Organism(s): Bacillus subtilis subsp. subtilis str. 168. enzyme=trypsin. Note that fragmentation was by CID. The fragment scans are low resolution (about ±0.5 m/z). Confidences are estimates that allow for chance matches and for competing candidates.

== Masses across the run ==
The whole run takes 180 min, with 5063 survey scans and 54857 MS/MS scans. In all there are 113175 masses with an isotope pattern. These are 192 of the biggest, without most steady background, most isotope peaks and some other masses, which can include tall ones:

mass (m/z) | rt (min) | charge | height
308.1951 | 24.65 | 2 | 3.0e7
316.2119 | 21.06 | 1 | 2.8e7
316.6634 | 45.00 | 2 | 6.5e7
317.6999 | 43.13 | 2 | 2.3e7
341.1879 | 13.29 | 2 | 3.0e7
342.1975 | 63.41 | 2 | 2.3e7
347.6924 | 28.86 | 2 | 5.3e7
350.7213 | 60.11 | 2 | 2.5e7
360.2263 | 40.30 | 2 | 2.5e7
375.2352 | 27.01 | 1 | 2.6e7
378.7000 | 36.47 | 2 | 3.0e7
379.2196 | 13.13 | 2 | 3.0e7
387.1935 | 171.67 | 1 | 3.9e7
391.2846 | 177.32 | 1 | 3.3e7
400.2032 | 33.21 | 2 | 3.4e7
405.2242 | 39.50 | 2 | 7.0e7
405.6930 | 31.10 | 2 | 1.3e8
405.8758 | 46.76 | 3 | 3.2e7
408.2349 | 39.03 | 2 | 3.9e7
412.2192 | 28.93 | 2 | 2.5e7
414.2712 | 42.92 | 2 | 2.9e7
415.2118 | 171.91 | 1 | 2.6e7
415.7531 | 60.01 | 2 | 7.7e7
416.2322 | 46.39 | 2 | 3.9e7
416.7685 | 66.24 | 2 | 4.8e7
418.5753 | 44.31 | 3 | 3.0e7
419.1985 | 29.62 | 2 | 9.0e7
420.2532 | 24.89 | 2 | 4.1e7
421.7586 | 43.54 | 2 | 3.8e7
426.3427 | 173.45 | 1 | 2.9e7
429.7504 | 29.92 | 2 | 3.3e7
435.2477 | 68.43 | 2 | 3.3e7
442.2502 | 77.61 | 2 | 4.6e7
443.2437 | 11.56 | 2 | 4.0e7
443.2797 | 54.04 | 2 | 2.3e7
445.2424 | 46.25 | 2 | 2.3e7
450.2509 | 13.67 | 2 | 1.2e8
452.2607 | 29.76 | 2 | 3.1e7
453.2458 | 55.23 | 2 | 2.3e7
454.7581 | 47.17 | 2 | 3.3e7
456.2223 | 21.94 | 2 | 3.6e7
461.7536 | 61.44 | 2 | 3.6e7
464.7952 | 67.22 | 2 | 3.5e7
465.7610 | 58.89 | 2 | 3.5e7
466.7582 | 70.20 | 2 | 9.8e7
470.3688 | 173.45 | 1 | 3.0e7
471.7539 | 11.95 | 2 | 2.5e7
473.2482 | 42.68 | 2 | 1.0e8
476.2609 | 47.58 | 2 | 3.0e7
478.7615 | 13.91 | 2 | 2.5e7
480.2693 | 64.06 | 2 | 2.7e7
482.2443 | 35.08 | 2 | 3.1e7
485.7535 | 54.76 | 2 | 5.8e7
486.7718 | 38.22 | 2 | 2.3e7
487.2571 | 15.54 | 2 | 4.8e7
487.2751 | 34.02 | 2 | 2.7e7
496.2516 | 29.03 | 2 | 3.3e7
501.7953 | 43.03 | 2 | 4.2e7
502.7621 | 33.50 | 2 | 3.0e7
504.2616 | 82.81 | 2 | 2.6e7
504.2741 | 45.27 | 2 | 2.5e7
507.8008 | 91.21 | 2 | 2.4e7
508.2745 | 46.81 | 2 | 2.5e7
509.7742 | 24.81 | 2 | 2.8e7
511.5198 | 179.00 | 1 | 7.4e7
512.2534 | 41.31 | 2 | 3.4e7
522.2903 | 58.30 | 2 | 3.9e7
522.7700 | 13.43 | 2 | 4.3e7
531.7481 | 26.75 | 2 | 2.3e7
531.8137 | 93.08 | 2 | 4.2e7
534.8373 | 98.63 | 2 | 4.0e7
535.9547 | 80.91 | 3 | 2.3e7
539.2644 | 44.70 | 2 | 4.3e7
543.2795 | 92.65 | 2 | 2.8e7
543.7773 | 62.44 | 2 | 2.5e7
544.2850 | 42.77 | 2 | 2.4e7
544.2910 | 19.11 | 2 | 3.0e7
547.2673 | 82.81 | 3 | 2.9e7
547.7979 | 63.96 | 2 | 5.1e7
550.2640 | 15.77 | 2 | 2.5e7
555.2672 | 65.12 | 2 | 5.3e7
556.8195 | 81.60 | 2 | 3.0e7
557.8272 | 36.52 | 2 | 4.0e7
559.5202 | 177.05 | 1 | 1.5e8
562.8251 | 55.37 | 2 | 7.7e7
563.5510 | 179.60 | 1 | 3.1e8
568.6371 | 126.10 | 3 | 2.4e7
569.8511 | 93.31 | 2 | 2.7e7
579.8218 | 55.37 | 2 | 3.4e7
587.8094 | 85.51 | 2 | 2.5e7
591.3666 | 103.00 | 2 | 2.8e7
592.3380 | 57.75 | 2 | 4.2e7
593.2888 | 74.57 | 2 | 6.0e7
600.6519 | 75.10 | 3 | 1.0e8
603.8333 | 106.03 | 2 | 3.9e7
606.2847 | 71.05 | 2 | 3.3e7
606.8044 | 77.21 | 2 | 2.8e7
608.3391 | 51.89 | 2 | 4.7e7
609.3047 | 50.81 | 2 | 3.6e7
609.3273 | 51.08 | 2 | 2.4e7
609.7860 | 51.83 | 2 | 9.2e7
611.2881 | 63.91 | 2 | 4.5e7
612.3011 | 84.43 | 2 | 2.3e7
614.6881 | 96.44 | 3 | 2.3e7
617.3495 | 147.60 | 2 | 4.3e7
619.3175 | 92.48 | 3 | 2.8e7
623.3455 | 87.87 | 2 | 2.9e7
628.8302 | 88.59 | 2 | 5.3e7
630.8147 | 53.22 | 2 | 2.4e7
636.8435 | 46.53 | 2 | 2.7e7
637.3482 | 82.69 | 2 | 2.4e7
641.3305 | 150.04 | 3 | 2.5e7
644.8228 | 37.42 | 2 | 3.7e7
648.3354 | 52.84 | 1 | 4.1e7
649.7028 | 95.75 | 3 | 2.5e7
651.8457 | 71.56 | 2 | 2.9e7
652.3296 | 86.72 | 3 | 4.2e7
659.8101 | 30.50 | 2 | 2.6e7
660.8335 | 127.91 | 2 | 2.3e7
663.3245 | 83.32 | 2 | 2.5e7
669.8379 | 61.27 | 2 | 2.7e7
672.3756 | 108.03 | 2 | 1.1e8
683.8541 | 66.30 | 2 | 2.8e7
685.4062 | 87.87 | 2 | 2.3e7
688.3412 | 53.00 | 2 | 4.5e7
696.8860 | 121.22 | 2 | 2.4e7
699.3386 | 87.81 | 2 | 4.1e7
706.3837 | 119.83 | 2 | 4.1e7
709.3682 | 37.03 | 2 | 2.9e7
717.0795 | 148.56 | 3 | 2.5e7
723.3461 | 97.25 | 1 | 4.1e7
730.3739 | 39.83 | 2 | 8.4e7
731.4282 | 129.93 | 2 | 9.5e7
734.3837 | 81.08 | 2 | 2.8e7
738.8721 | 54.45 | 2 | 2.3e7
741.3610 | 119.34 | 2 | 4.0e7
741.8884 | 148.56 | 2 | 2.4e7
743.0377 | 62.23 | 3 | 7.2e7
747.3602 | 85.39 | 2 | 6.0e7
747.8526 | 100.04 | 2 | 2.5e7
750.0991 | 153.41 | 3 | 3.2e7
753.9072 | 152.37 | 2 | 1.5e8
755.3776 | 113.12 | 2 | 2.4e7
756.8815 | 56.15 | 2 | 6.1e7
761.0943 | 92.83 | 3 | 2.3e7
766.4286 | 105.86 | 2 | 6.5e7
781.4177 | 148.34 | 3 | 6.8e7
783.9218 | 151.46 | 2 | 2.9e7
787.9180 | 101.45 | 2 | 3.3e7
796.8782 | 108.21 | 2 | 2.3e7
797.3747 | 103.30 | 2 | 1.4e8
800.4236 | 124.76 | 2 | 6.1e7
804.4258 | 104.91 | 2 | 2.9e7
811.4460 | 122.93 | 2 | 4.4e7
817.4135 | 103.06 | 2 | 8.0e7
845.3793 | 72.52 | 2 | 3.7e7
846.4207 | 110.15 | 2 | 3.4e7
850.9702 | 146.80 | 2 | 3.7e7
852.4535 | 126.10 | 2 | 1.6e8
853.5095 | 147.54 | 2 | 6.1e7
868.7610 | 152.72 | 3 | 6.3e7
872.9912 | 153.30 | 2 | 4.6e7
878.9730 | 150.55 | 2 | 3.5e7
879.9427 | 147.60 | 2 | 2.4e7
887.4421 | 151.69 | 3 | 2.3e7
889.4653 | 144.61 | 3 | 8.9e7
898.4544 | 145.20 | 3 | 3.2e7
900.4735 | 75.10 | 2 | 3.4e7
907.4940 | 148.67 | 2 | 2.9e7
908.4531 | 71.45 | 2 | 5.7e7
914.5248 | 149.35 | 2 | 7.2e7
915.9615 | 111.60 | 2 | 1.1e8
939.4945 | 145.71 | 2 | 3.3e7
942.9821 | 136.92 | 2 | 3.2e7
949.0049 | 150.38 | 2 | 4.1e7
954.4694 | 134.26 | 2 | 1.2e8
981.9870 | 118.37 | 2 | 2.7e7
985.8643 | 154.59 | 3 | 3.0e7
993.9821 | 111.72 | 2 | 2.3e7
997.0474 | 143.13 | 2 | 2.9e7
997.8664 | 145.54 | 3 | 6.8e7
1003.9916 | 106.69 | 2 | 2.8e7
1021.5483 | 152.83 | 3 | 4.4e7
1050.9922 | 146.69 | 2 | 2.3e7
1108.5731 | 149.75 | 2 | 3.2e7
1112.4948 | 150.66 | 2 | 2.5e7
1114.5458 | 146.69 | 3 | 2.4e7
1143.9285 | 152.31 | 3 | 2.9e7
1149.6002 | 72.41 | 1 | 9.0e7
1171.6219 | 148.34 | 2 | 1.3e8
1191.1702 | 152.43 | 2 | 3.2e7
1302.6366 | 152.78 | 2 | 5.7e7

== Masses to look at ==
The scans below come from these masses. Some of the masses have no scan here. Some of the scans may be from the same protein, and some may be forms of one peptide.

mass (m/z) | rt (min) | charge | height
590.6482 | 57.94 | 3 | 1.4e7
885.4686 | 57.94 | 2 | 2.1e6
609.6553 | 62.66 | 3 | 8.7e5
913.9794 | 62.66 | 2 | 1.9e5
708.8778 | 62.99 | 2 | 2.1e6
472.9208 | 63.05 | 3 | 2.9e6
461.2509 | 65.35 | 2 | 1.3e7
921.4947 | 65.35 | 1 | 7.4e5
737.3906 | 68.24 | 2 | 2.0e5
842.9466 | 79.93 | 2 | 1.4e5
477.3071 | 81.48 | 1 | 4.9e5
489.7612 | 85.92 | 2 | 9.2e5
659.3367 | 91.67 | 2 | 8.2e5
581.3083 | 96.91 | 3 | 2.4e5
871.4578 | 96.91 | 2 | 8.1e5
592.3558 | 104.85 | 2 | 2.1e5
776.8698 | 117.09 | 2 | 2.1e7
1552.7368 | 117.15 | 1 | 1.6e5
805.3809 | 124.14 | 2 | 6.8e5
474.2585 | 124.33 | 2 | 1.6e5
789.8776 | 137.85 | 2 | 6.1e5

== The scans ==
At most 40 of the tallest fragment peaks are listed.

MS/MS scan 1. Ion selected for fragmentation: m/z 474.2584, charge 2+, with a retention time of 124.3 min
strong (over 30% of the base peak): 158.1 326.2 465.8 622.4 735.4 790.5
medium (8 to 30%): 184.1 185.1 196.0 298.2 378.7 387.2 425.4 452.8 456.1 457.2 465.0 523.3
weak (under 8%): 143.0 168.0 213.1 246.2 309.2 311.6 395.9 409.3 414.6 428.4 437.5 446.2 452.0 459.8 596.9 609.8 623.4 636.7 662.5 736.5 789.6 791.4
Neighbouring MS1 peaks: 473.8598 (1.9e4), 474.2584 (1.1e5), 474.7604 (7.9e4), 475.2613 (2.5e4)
Putative peptide: (+26.02)-WLVNYAR (confidence 80%)
Source protein: Small ribosomal subunit protein uS7 (rpsG, P21469), if the peptide is right
Marked peaks:
a1: 185.1
b1: 213.1
y2: 246.2
a2: 298.2
b2-NH3: 309.2
y5 2+: 311.6
b2: 326.2
y3: 409.3
b3: 425.4
y4: 523.3
y5: 622.4
y5 13C: 623.4
y6: 735.4
y6 13C: 736.5

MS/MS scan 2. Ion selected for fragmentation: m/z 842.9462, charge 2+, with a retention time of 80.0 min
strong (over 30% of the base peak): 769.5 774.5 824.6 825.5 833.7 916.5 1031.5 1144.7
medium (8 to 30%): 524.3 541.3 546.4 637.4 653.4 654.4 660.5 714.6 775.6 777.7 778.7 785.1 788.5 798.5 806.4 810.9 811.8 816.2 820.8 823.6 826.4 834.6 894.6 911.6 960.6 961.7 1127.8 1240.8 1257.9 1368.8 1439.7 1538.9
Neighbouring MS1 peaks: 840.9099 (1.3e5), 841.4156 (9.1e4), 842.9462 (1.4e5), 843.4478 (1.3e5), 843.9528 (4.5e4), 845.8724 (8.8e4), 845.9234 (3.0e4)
Putative peptide: LANEILDAANNTGAAVK (confidence 99%)
Source protein: Small ribosomal subunit protein uS7 (rpsG, P21469)
Marked peaks:
b5-NH3: 524.3
b5: 541.3
y6: 546.4
b6-NH3: 637.4
b6: 654.4
y7: 660.5
b7: 769.5
y8: 774.5
y8 13C: 775.6
y16-H2O 2+: 777.7
b8-NH3: 823.6
precursor-H2O 2+: 833.7
b9-NH3: 894.6
b9: 911.6
y10: 916.5
y11: 1031.5
y12: 1144.7
b12: 1240.8
y13: 1257.9
b14: 1368.8
b15: 1439.7
b16: 1538.9

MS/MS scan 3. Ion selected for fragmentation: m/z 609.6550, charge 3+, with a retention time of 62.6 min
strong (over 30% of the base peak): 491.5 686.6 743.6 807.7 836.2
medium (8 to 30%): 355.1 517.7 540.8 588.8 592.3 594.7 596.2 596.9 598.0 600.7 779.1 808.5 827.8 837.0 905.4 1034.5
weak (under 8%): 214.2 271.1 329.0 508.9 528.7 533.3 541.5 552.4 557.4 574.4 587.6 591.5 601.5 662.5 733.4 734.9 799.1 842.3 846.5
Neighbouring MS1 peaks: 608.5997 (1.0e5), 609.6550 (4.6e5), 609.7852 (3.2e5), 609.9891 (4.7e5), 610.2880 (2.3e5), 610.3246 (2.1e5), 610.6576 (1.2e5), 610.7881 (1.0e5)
Putative peptide: (+57.02)-VGGANYQVPVEVRPER (confidence 85%)
Source protein: Small ribosomal subunit protein uS7 (rpsG, P21469)
Marked peaks:
b2: 214.2
b3: 271.1
y8 2+: 491.5
y9 2+: 540.8
y4: 557.4
y11 2+: 686.6
y12 2+: 743.6
y13 2+: 779.1
y14 2+: 807.7
y15 2+: 836.2
b8: 846.5

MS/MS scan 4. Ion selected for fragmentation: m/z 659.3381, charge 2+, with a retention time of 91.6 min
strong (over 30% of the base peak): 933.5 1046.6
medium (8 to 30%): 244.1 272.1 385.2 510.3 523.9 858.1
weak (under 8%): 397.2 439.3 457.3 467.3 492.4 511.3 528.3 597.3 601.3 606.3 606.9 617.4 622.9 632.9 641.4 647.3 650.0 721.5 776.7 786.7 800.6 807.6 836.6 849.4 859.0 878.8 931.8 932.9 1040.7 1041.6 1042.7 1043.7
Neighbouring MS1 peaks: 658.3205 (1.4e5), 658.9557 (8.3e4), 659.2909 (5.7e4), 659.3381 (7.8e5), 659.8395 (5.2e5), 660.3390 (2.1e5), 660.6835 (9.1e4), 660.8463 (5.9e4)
Putative peptide: (+57.02)-DVLPDPIYNSK (confidence 65%); else D(+57.02)VLPDPIYNSK (confidence 5%)
Source protein: Small ribosomal subunit protein uS7 (rpsG, P21469), if the peptide is right
Marked peaks (best match):
a2: 244.1
b2: 272.1
b3: 385.2
y4: 511.3
y9 2+: 523.9
b5: 597.3
y5-H2O: 606.3
y6: 721.5
y7: 836.6
y8: 933.5
y9: 1046.6

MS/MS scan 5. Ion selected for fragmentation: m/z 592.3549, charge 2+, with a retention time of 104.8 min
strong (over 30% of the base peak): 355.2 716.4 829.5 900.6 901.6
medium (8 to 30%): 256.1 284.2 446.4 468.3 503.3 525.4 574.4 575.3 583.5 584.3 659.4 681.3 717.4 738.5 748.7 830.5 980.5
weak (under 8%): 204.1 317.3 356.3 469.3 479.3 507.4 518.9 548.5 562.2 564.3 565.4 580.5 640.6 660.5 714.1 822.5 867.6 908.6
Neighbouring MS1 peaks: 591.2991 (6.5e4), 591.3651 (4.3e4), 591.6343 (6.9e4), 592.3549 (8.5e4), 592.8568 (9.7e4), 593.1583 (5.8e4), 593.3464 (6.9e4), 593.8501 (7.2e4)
Putative peptide: (+57.02)-IIALGGVGEIGK (confidence 70%)
Source protein: Ribonuclease J2 (rnjB, O31760), if the peptide is right
Marked peaks:
y2: 204.1
a2: 256.1
b2: 284.2
y3: 317.3
b3: 355.2
b3 13C: 356.3
y4: 446.4
b4: 468.3
b4 13C: 469.3
y5: 503.3
b5: 525.4
b6-H2O: 564.3
precursor-H2O 2+: 583.5
y7: 659.4
y7 13C: 660.5
y8: 716.4
y8 13C: 717.4
b8: 738.5
y9: 829.5
y9 13C: 830.5
b9: 867.6
y10: 900.6
y10 13C: 901.6
b10: 980.5

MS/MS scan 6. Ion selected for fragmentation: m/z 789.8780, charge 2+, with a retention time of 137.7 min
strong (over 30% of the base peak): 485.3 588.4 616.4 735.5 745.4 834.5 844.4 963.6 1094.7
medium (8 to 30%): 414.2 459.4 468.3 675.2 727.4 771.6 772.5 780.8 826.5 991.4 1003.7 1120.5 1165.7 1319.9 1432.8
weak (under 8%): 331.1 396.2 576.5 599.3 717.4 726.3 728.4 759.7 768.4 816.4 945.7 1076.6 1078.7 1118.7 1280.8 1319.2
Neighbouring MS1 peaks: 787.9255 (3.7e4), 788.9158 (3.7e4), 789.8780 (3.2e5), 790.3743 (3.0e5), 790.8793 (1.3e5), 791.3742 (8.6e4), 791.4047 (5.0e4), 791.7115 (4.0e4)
Putative peptide: (+26.02)-TGNDAMEVFEQALK (confidence 90%)
Source protein: Small ribosomal subunit protein uS7 (rpsG, P21469)
Marked peaks:
b4-H2O: 396.2
b4: 414.2
y4: 459.4
b5-NH3: 468.3
b5: 485.3
y5: 588.4
b6-NH3: 599.3
b6: 616.4
y13 2+: 726.3
b7-H2O: 727.4
y6: 735.5
b7: 745.4
precursor-H2O 2+: 780.8
b8-H2O: 826.5
y7: 834.5
b8: 844.4
y8-H2O: 945.7
y8: 963.6
b9: 991.4
y9-H2O: 1076.6
y9: 1094.7
b10: 1120.5
y10: 1165.7
y11: 1280.8
b13: 1432.8

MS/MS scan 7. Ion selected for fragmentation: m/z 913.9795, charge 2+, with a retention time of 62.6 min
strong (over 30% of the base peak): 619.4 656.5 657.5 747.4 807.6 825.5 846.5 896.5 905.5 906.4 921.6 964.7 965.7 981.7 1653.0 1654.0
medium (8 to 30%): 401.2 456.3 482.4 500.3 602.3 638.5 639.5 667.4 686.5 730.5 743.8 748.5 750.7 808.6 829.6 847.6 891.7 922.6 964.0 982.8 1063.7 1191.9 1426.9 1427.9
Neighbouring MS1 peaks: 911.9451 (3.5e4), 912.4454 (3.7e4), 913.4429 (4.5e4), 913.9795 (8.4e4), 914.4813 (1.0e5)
Same neutral mass as scan 3, at another charge and at about the same time. Recurring here: that scan's b8, y11 2+, y12 2+ and y14 2+.
Putative peptide: (+57.02)-VGGANYQVPVEVRPER (confidence 65%)
Source protein: Small ribosomal subunit protein uS7 (rpsG, P21469), if the peptide is right
Marked peaks:
y3: 401.2
b5: 456.3
y8-H2O 2+: 482.4
b6-NH3: 602.3
b6: 619.4
y5-H2O: 638.5
y5-NH3: 639.5
y5: 656.5
y5 13C: 657.5
y11 2+: 686.5
b7-NH3: 730.5
y12 2+: 743.8
b7: 747.4
b7 13C: 748.5
y14 2+: 807.6
b8: 846.5
b8 13C: 847.6
y8: 981.7
y8 13C: 982.8
y9-NH3: 1063.7
b13: 1426.9
b13 13C: 1427.9
b15: 1653.0
b15 13C: 1654.0

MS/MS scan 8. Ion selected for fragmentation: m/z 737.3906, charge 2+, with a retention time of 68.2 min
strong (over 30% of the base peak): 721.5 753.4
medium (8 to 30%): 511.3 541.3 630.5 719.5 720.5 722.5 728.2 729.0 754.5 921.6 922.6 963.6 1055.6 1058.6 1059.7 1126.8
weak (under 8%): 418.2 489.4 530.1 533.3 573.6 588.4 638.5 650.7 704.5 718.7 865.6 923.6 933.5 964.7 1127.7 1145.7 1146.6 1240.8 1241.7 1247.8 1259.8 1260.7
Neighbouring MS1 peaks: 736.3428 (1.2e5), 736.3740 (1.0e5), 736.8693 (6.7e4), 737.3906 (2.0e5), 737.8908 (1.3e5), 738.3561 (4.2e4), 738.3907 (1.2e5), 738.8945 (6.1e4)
Putative peptide: (+57.02)-RDVLPDPIYNSK (confidence 80%)
Source protein: Small ribosomal subunit protein uS7 (rpsG, P21469), if the peptide is right
Marked peaks:
y4: 511.3
b4: 541.3
y10 2+: 573.6
b5: 638.5
y6-NH3: 704.5
y6: 721.5
y6 13C: 722.5
b6: 753.4
b6 13C: 754.5
y8: 933.5
b8: 963.6
b8 13C: 964.7
b9: 1126.8
y10: 1145.7
b10: 1240.8
b10 13C: 1241.7

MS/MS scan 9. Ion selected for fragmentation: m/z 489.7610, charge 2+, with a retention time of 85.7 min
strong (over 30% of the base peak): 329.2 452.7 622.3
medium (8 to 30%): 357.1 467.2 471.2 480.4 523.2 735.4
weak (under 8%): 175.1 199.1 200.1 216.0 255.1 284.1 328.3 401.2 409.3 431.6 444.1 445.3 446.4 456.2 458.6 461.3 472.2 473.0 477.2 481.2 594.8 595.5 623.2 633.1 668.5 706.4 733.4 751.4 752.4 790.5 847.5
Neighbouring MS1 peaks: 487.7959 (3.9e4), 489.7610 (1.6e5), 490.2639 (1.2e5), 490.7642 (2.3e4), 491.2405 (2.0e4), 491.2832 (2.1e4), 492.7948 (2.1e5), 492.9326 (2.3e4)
Putative peptide: (+57.02)-WLVNYAR (confidence 90%)
Source protein: Small ribosomal subunit protein uS7 (rpsG, P21469)
Marked peaks:
y1: 175.1
a1: 216.0
a2: 329.2
b2: 357.1
y3: 409.3
b3: 456.2
y4: 523.2
y5: 622.3
y5 13C: 623.2
b5: 733.4
y6: 735.4

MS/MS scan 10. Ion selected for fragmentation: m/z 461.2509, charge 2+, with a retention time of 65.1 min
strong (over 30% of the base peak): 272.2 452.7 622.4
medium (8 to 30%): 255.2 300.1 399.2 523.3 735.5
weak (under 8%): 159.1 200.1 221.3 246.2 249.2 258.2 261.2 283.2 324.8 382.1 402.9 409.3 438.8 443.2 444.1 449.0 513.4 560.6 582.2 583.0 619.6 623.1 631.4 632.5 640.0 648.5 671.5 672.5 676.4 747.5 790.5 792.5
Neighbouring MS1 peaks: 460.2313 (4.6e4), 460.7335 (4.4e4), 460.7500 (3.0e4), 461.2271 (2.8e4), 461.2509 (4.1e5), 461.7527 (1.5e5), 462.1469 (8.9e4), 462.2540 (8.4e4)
Relative to scan 9, this peptide measures about 57.02 Da lighter. Shared peaks include scan 9's y3, y4, y5 and y6. Moved by the same mass: that scan's b2 to 300.1, b3 to 399.2, b5 to 676.4.
Putative peptide: WLVNYAR (confidence 99%)
Source protein: Small ribosomal subunit protein uS7 (rpsG, P21469)
Marked peaks:
y2: 246.2
a2: 272.2
b2-NH3: 283.2
b2: 300.1
b3: 399.2
y3: 409.3
y4: 523.3
y5: 622.4
b5: 676.4
y6: 735.5

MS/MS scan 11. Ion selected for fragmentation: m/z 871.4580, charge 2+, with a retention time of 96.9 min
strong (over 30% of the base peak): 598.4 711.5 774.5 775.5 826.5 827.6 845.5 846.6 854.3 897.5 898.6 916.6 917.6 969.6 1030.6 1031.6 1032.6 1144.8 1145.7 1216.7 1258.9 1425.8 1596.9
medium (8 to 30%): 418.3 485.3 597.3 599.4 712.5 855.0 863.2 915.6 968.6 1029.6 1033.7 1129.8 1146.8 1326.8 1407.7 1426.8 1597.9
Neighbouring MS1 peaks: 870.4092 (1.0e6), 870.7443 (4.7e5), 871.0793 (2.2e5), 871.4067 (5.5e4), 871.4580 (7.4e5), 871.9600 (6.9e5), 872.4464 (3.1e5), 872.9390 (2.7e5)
Putative peptide: (+57.02)-LANEILDAANNTGAAVK (confidence 40%)
Source protein: Small ribosomal subunit protein uS7 (rpsG, P21469), if the peptide is right
Marked peaks:
b4: 485.3
b5: 598.4
b6: 711.5
y8: 774.5
b7: 826.5
y9: 845.5
b8: 897.5
y10: 916.6
b9: 968.6
y12: 1144.8
a13: 1326.8
b14-H2O: 1407.7
b14: 1425.8
b14 13C: 1426.8

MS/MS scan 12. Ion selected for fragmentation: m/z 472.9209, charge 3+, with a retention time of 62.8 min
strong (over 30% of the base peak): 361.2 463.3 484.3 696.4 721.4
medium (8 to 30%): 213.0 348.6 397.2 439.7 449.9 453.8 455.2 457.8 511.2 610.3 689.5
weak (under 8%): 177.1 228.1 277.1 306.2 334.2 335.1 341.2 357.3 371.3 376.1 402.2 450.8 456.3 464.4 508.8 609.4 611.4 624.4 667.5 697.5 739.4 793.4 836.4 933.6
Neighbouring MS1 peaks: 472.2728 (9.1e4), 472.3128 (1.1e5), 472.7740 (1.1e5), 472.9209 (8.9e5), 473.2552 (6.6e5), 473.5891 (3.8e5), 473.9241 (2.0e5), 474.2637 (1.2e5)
Putative peptide: RDVLPDPIYNSK (confidence 99%)
Source protein: Small ribosomal subunit protein uS7 (rpsG, P21469)
Marked peaks:
b6 2+: 348.6
y6 2+: 361.2
b3: 371.3
b7 2+: 397.2
b8 2+: 453.8
b4: 484.3
y4: 511.2
y5: 624.4
b6: 696.4
b6 13C: 697.5
y6: 721.4
b7: 793.4
y7: 836.4
y8: 933.6

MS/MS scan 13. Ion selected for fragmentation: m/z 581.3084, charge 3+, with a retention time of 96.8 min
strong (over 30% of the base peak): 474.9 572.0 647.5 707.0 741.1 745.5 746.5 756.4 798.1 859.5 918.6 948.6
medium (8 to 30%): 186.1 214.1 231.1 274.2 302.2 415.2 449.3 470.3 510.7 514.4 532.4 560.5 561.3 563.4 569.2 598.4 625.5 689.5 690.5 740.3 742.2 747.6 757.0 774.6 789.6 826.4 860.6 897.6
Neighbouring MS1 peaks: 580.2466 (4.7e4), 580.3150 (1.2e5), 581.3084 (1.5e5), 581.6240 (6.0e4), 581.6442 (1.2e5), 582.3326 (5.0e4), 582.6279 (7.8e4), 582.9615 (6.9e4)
Putative peptide: (+57.02)-LANEILDAANNTGAAVK (confidence 35%)
Source protein: Small ribosomal subunit protein uS7 (rpsG, P21469), if the peptide is right
Marked peaks:
a2: 214.1
b8 2+: 449.3
b5: 598.4
y8: 774.6
b16-H2O 2+: 789.6
b16 2+: 798.1
b7: 826.4
b8: 897.6

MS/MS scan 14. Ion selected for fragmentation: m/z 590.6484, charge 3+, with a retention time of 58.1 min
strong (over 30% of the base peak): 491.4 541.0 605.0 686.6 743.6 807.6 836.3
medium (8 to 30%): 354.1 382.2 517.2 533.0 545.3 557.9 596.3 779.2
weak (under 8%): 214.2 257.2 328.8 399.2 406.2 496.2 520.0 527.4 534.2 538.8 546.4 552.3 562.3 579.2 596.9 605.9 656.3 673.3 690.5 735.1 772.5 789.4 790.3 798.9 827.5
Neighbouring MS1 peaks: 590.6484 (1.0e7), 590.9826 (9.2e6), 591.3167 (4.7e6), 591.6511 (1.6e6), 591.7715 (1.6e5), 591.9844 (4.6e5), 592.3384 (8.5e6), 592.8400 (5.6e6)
Against scan 3, the neutral mass is about 57.02 Da lighter. Shared peaks include that scan's y8 2+, y9 2+, y11 2+, y12 2+, y13 2+, y14 2+ and y15 2+. Shifted by that mass: that scan's b3 to 214.2, b8 to 789.4.
Putative peptide: VGGANYQVPVEVRPER (confidence 99%)
Source protein: Small ribosomal subunit protein uS7 (rpsG, P21469)
Marked peaks:
b3: 214.2
y5 2+: 328.8
b5-NH3: 382.2
b5: 399.2
y8 2+: 491.4
y9 2+: 541.0
b6-NH3: 545.3
b6-NH3 13C: 546.4
b11 2+ or y15 3+: 557.9
b6: 562.3
y10-H2O 2+ or y10-NH3 2+: 596.3
y10 2+: 605.0
y5: 656.3
b7-NH3: 673.3
y11 2+: 686.6
b7: 690.5
y12 2+: 743.6
y13 2+: 779.2
b8: 789.4
b8 13C: 790.3
y14 2+: 807.6
y15 2+: 836.3

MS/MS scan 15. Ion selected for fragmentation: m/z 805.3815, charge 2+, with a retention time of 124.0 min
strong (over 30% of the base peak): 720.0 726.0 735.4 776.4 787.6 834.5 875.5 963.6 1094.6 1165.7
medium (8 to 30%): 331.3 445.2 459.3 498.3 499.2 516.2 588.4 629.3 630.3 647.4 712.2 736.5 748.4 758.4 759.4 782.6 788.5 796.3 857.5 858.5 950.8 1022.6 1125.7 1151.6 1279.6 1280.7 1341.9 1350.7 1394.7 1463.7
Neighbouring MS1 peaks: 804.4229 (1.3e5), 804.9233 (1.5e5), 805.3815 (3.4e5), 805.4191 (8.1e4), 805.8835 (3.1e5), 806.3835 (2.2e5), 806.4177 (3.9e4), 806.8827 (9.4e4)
Compared with scan 6, the neutral mass is about 31.01 Da heavier. The peaks in common include scan 6's y4, y5, y6, y7, y8, y9, y10 and y11. Shifted by that mass: scan 6's b4 to 445.2, b5 to 516.2, b6 to 647.4, b7 to 776.4, b8 to 875.5.
Putative peptide: (+57.02)-TGNDAMEVFEQALK (confidence 65%)
Source protein: Small ribosomal subunit protein uS7 (rpsG, P21469), if the peptide is right
Marked peaks:
y3: 331.3
b4: 445.2
y4: 459.3
b5-H2O: 498.3
b5-NH3: 499.2
b5: 516.2
y5: 588.4
b6-H2O: 629.3
b6-NH3: 630.3
b6: 647.4
y6: 735.4
y6 13C: 736.5
a7: 748.4
b7-H2O: 758.4
b7-NH3: 759.4
b7: 776.4
precursor-H2O 2+: 796.3
y7: 834.5
b8-H2O: 857.5
b8: 875.5
y8: 963.6
b9: 1022.6
y9: 1094.6
b10: 1151.6
y10: 1165.7
b11: 1279.6
y11: 1280.7
b12: 1350.7
y12: 1394.7
b13: 1463.7

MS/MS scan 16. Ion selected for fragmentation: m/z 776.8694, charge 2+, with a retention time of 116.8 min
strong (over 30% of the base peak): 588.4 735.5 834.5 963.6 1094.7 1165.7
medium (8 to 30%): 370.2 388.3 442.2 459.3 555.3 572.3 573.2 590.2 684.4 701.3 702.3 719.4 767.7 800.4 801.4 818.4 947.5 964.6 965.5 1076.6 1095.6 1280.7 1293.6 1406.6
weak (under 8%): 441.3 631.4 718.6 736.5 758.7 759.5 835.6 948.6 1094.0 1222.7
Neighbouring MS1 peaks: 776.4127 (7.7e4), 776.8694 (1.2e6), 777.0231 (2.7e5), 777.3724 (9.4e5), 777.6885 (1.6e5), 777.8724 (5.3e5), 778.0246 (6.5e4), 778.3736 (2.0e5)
Relative to scan 6, the neutral mass is about 26.02 Da lighter. Recurring here: scan 6's y5, y6, y7, y8, y9, y10 and y11. Moved by the same mass: scan 6's b4 to 388.3, b6 to 590.2, b7 to 719.4, b8 to 818.4, b9 to 965.5.
Putative peptide: TGNDAMEVFEQALK (confidence 99%)
Source protein: Small ribosomal subunit protein uS7 (rpsG, P21469)
Marked peaks:
b4-H2O: 370.2
b4: 388.3
b5-H2O: 441.3
b5-NH3: 442.2
b5 or y4: 459.3
b6-H2O: 572.3
y5: 588.4
b6: 590.2
b7-H2O: 701.3
b7: 719.4
y6: 735.5
y6 13C: 736.5
b8-H2O: 800.4
b8-NH3: 801.4
b8: 818.4
y7: 834.5
y7 13C: 835.6
b9-H2O: 947.5
y8: 963.6
y8 13C: 964.6
b9: 965.5
y9-H2O or b10-H2O: 1076.6
y9: 1094.7
y9 13C: 1095.6
y10: 1165.7
b11: 1222.7
y11: 1280.7
b12: 1293.6
b13: 1406.6

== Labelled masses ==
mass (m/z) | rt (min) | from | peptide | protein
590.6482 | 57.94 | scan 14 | VGGANYQVPVEVRPER | rpsG
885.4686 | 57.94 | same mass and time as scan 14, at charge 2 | VGGANYQVPVEVRPER | rpsG
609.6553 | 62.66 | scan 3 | (+57.02)-VGGANYQVPVEVRPER | rpsG
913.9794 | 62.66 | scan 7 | (+57.02)-VGGANYQVPVEVRPER (uncertain) | rpsG, if the peptide is right
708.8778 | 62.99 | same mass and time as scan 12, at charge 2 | RDVLPDPIYNSK | rpsG
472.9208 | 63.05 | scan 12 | RDVLPDPIYNSK | rpsG
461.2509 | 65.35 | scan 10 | WLVNYAR | rpsG
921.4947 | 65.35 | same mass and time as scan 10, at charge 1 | WLVNYAR | rpsG
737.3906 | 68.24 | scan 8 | (+57.02)-RDVLPDPIYNSK (uncertain) | rpsG, if the peptide is right
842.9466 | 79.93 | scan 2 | LANEILDAANNTGAAVK | rpsG
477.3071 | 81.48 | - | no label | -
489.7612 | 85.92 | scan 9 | (+57.02)-WLVNYAR | rpsG
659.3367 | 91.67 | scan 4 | (+57.02)-DVLPDPIYNSK (uncertain) | rpsG, if the peptide is right
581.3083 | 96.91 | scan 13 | (+57.02)-LANEILDAANNTGAAVK (only a guess) | rpsG, if the peptide is right
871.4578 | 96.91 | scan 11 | (+57.02)-LANEILDAANNTGAAVK (only a guess) | rpsG, if the peptide is right
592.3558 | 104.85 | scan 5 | (+57.02)-IIALGGVGEIGK (uncertain) | rnjB, if the peptide is right
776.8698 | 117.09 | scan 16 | TGNDAMEVFEQALK | rpsG
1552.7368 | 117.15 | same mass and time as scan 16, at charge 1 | TGNDAMEVFEQALK | rpsG
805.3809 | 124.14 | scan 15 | (+57.02)-TGNDAMEVFEQALK (uncertain) | rpsG, if the peptide is right
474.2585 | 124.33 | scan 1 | (+26.02)-WLVNYAR (uncertain) | rpsG, if the peptide is right
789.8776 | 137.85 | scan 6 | (+26.02)-TGNDAMEVFEQALK | rpsG

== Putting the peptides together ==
- Scans 2, 3, 6, 9, 10, 12, 14 and 16: 5 peptides of Small ribosomal subunit protein uS7 (rpsG, P21469). These scans cover residues 10-21, 54-67, 80-95, 103-109 and 120-136 of its 156 residues. Scans 1, 4, 7, 8, 11, 13 and 15 may belong here too.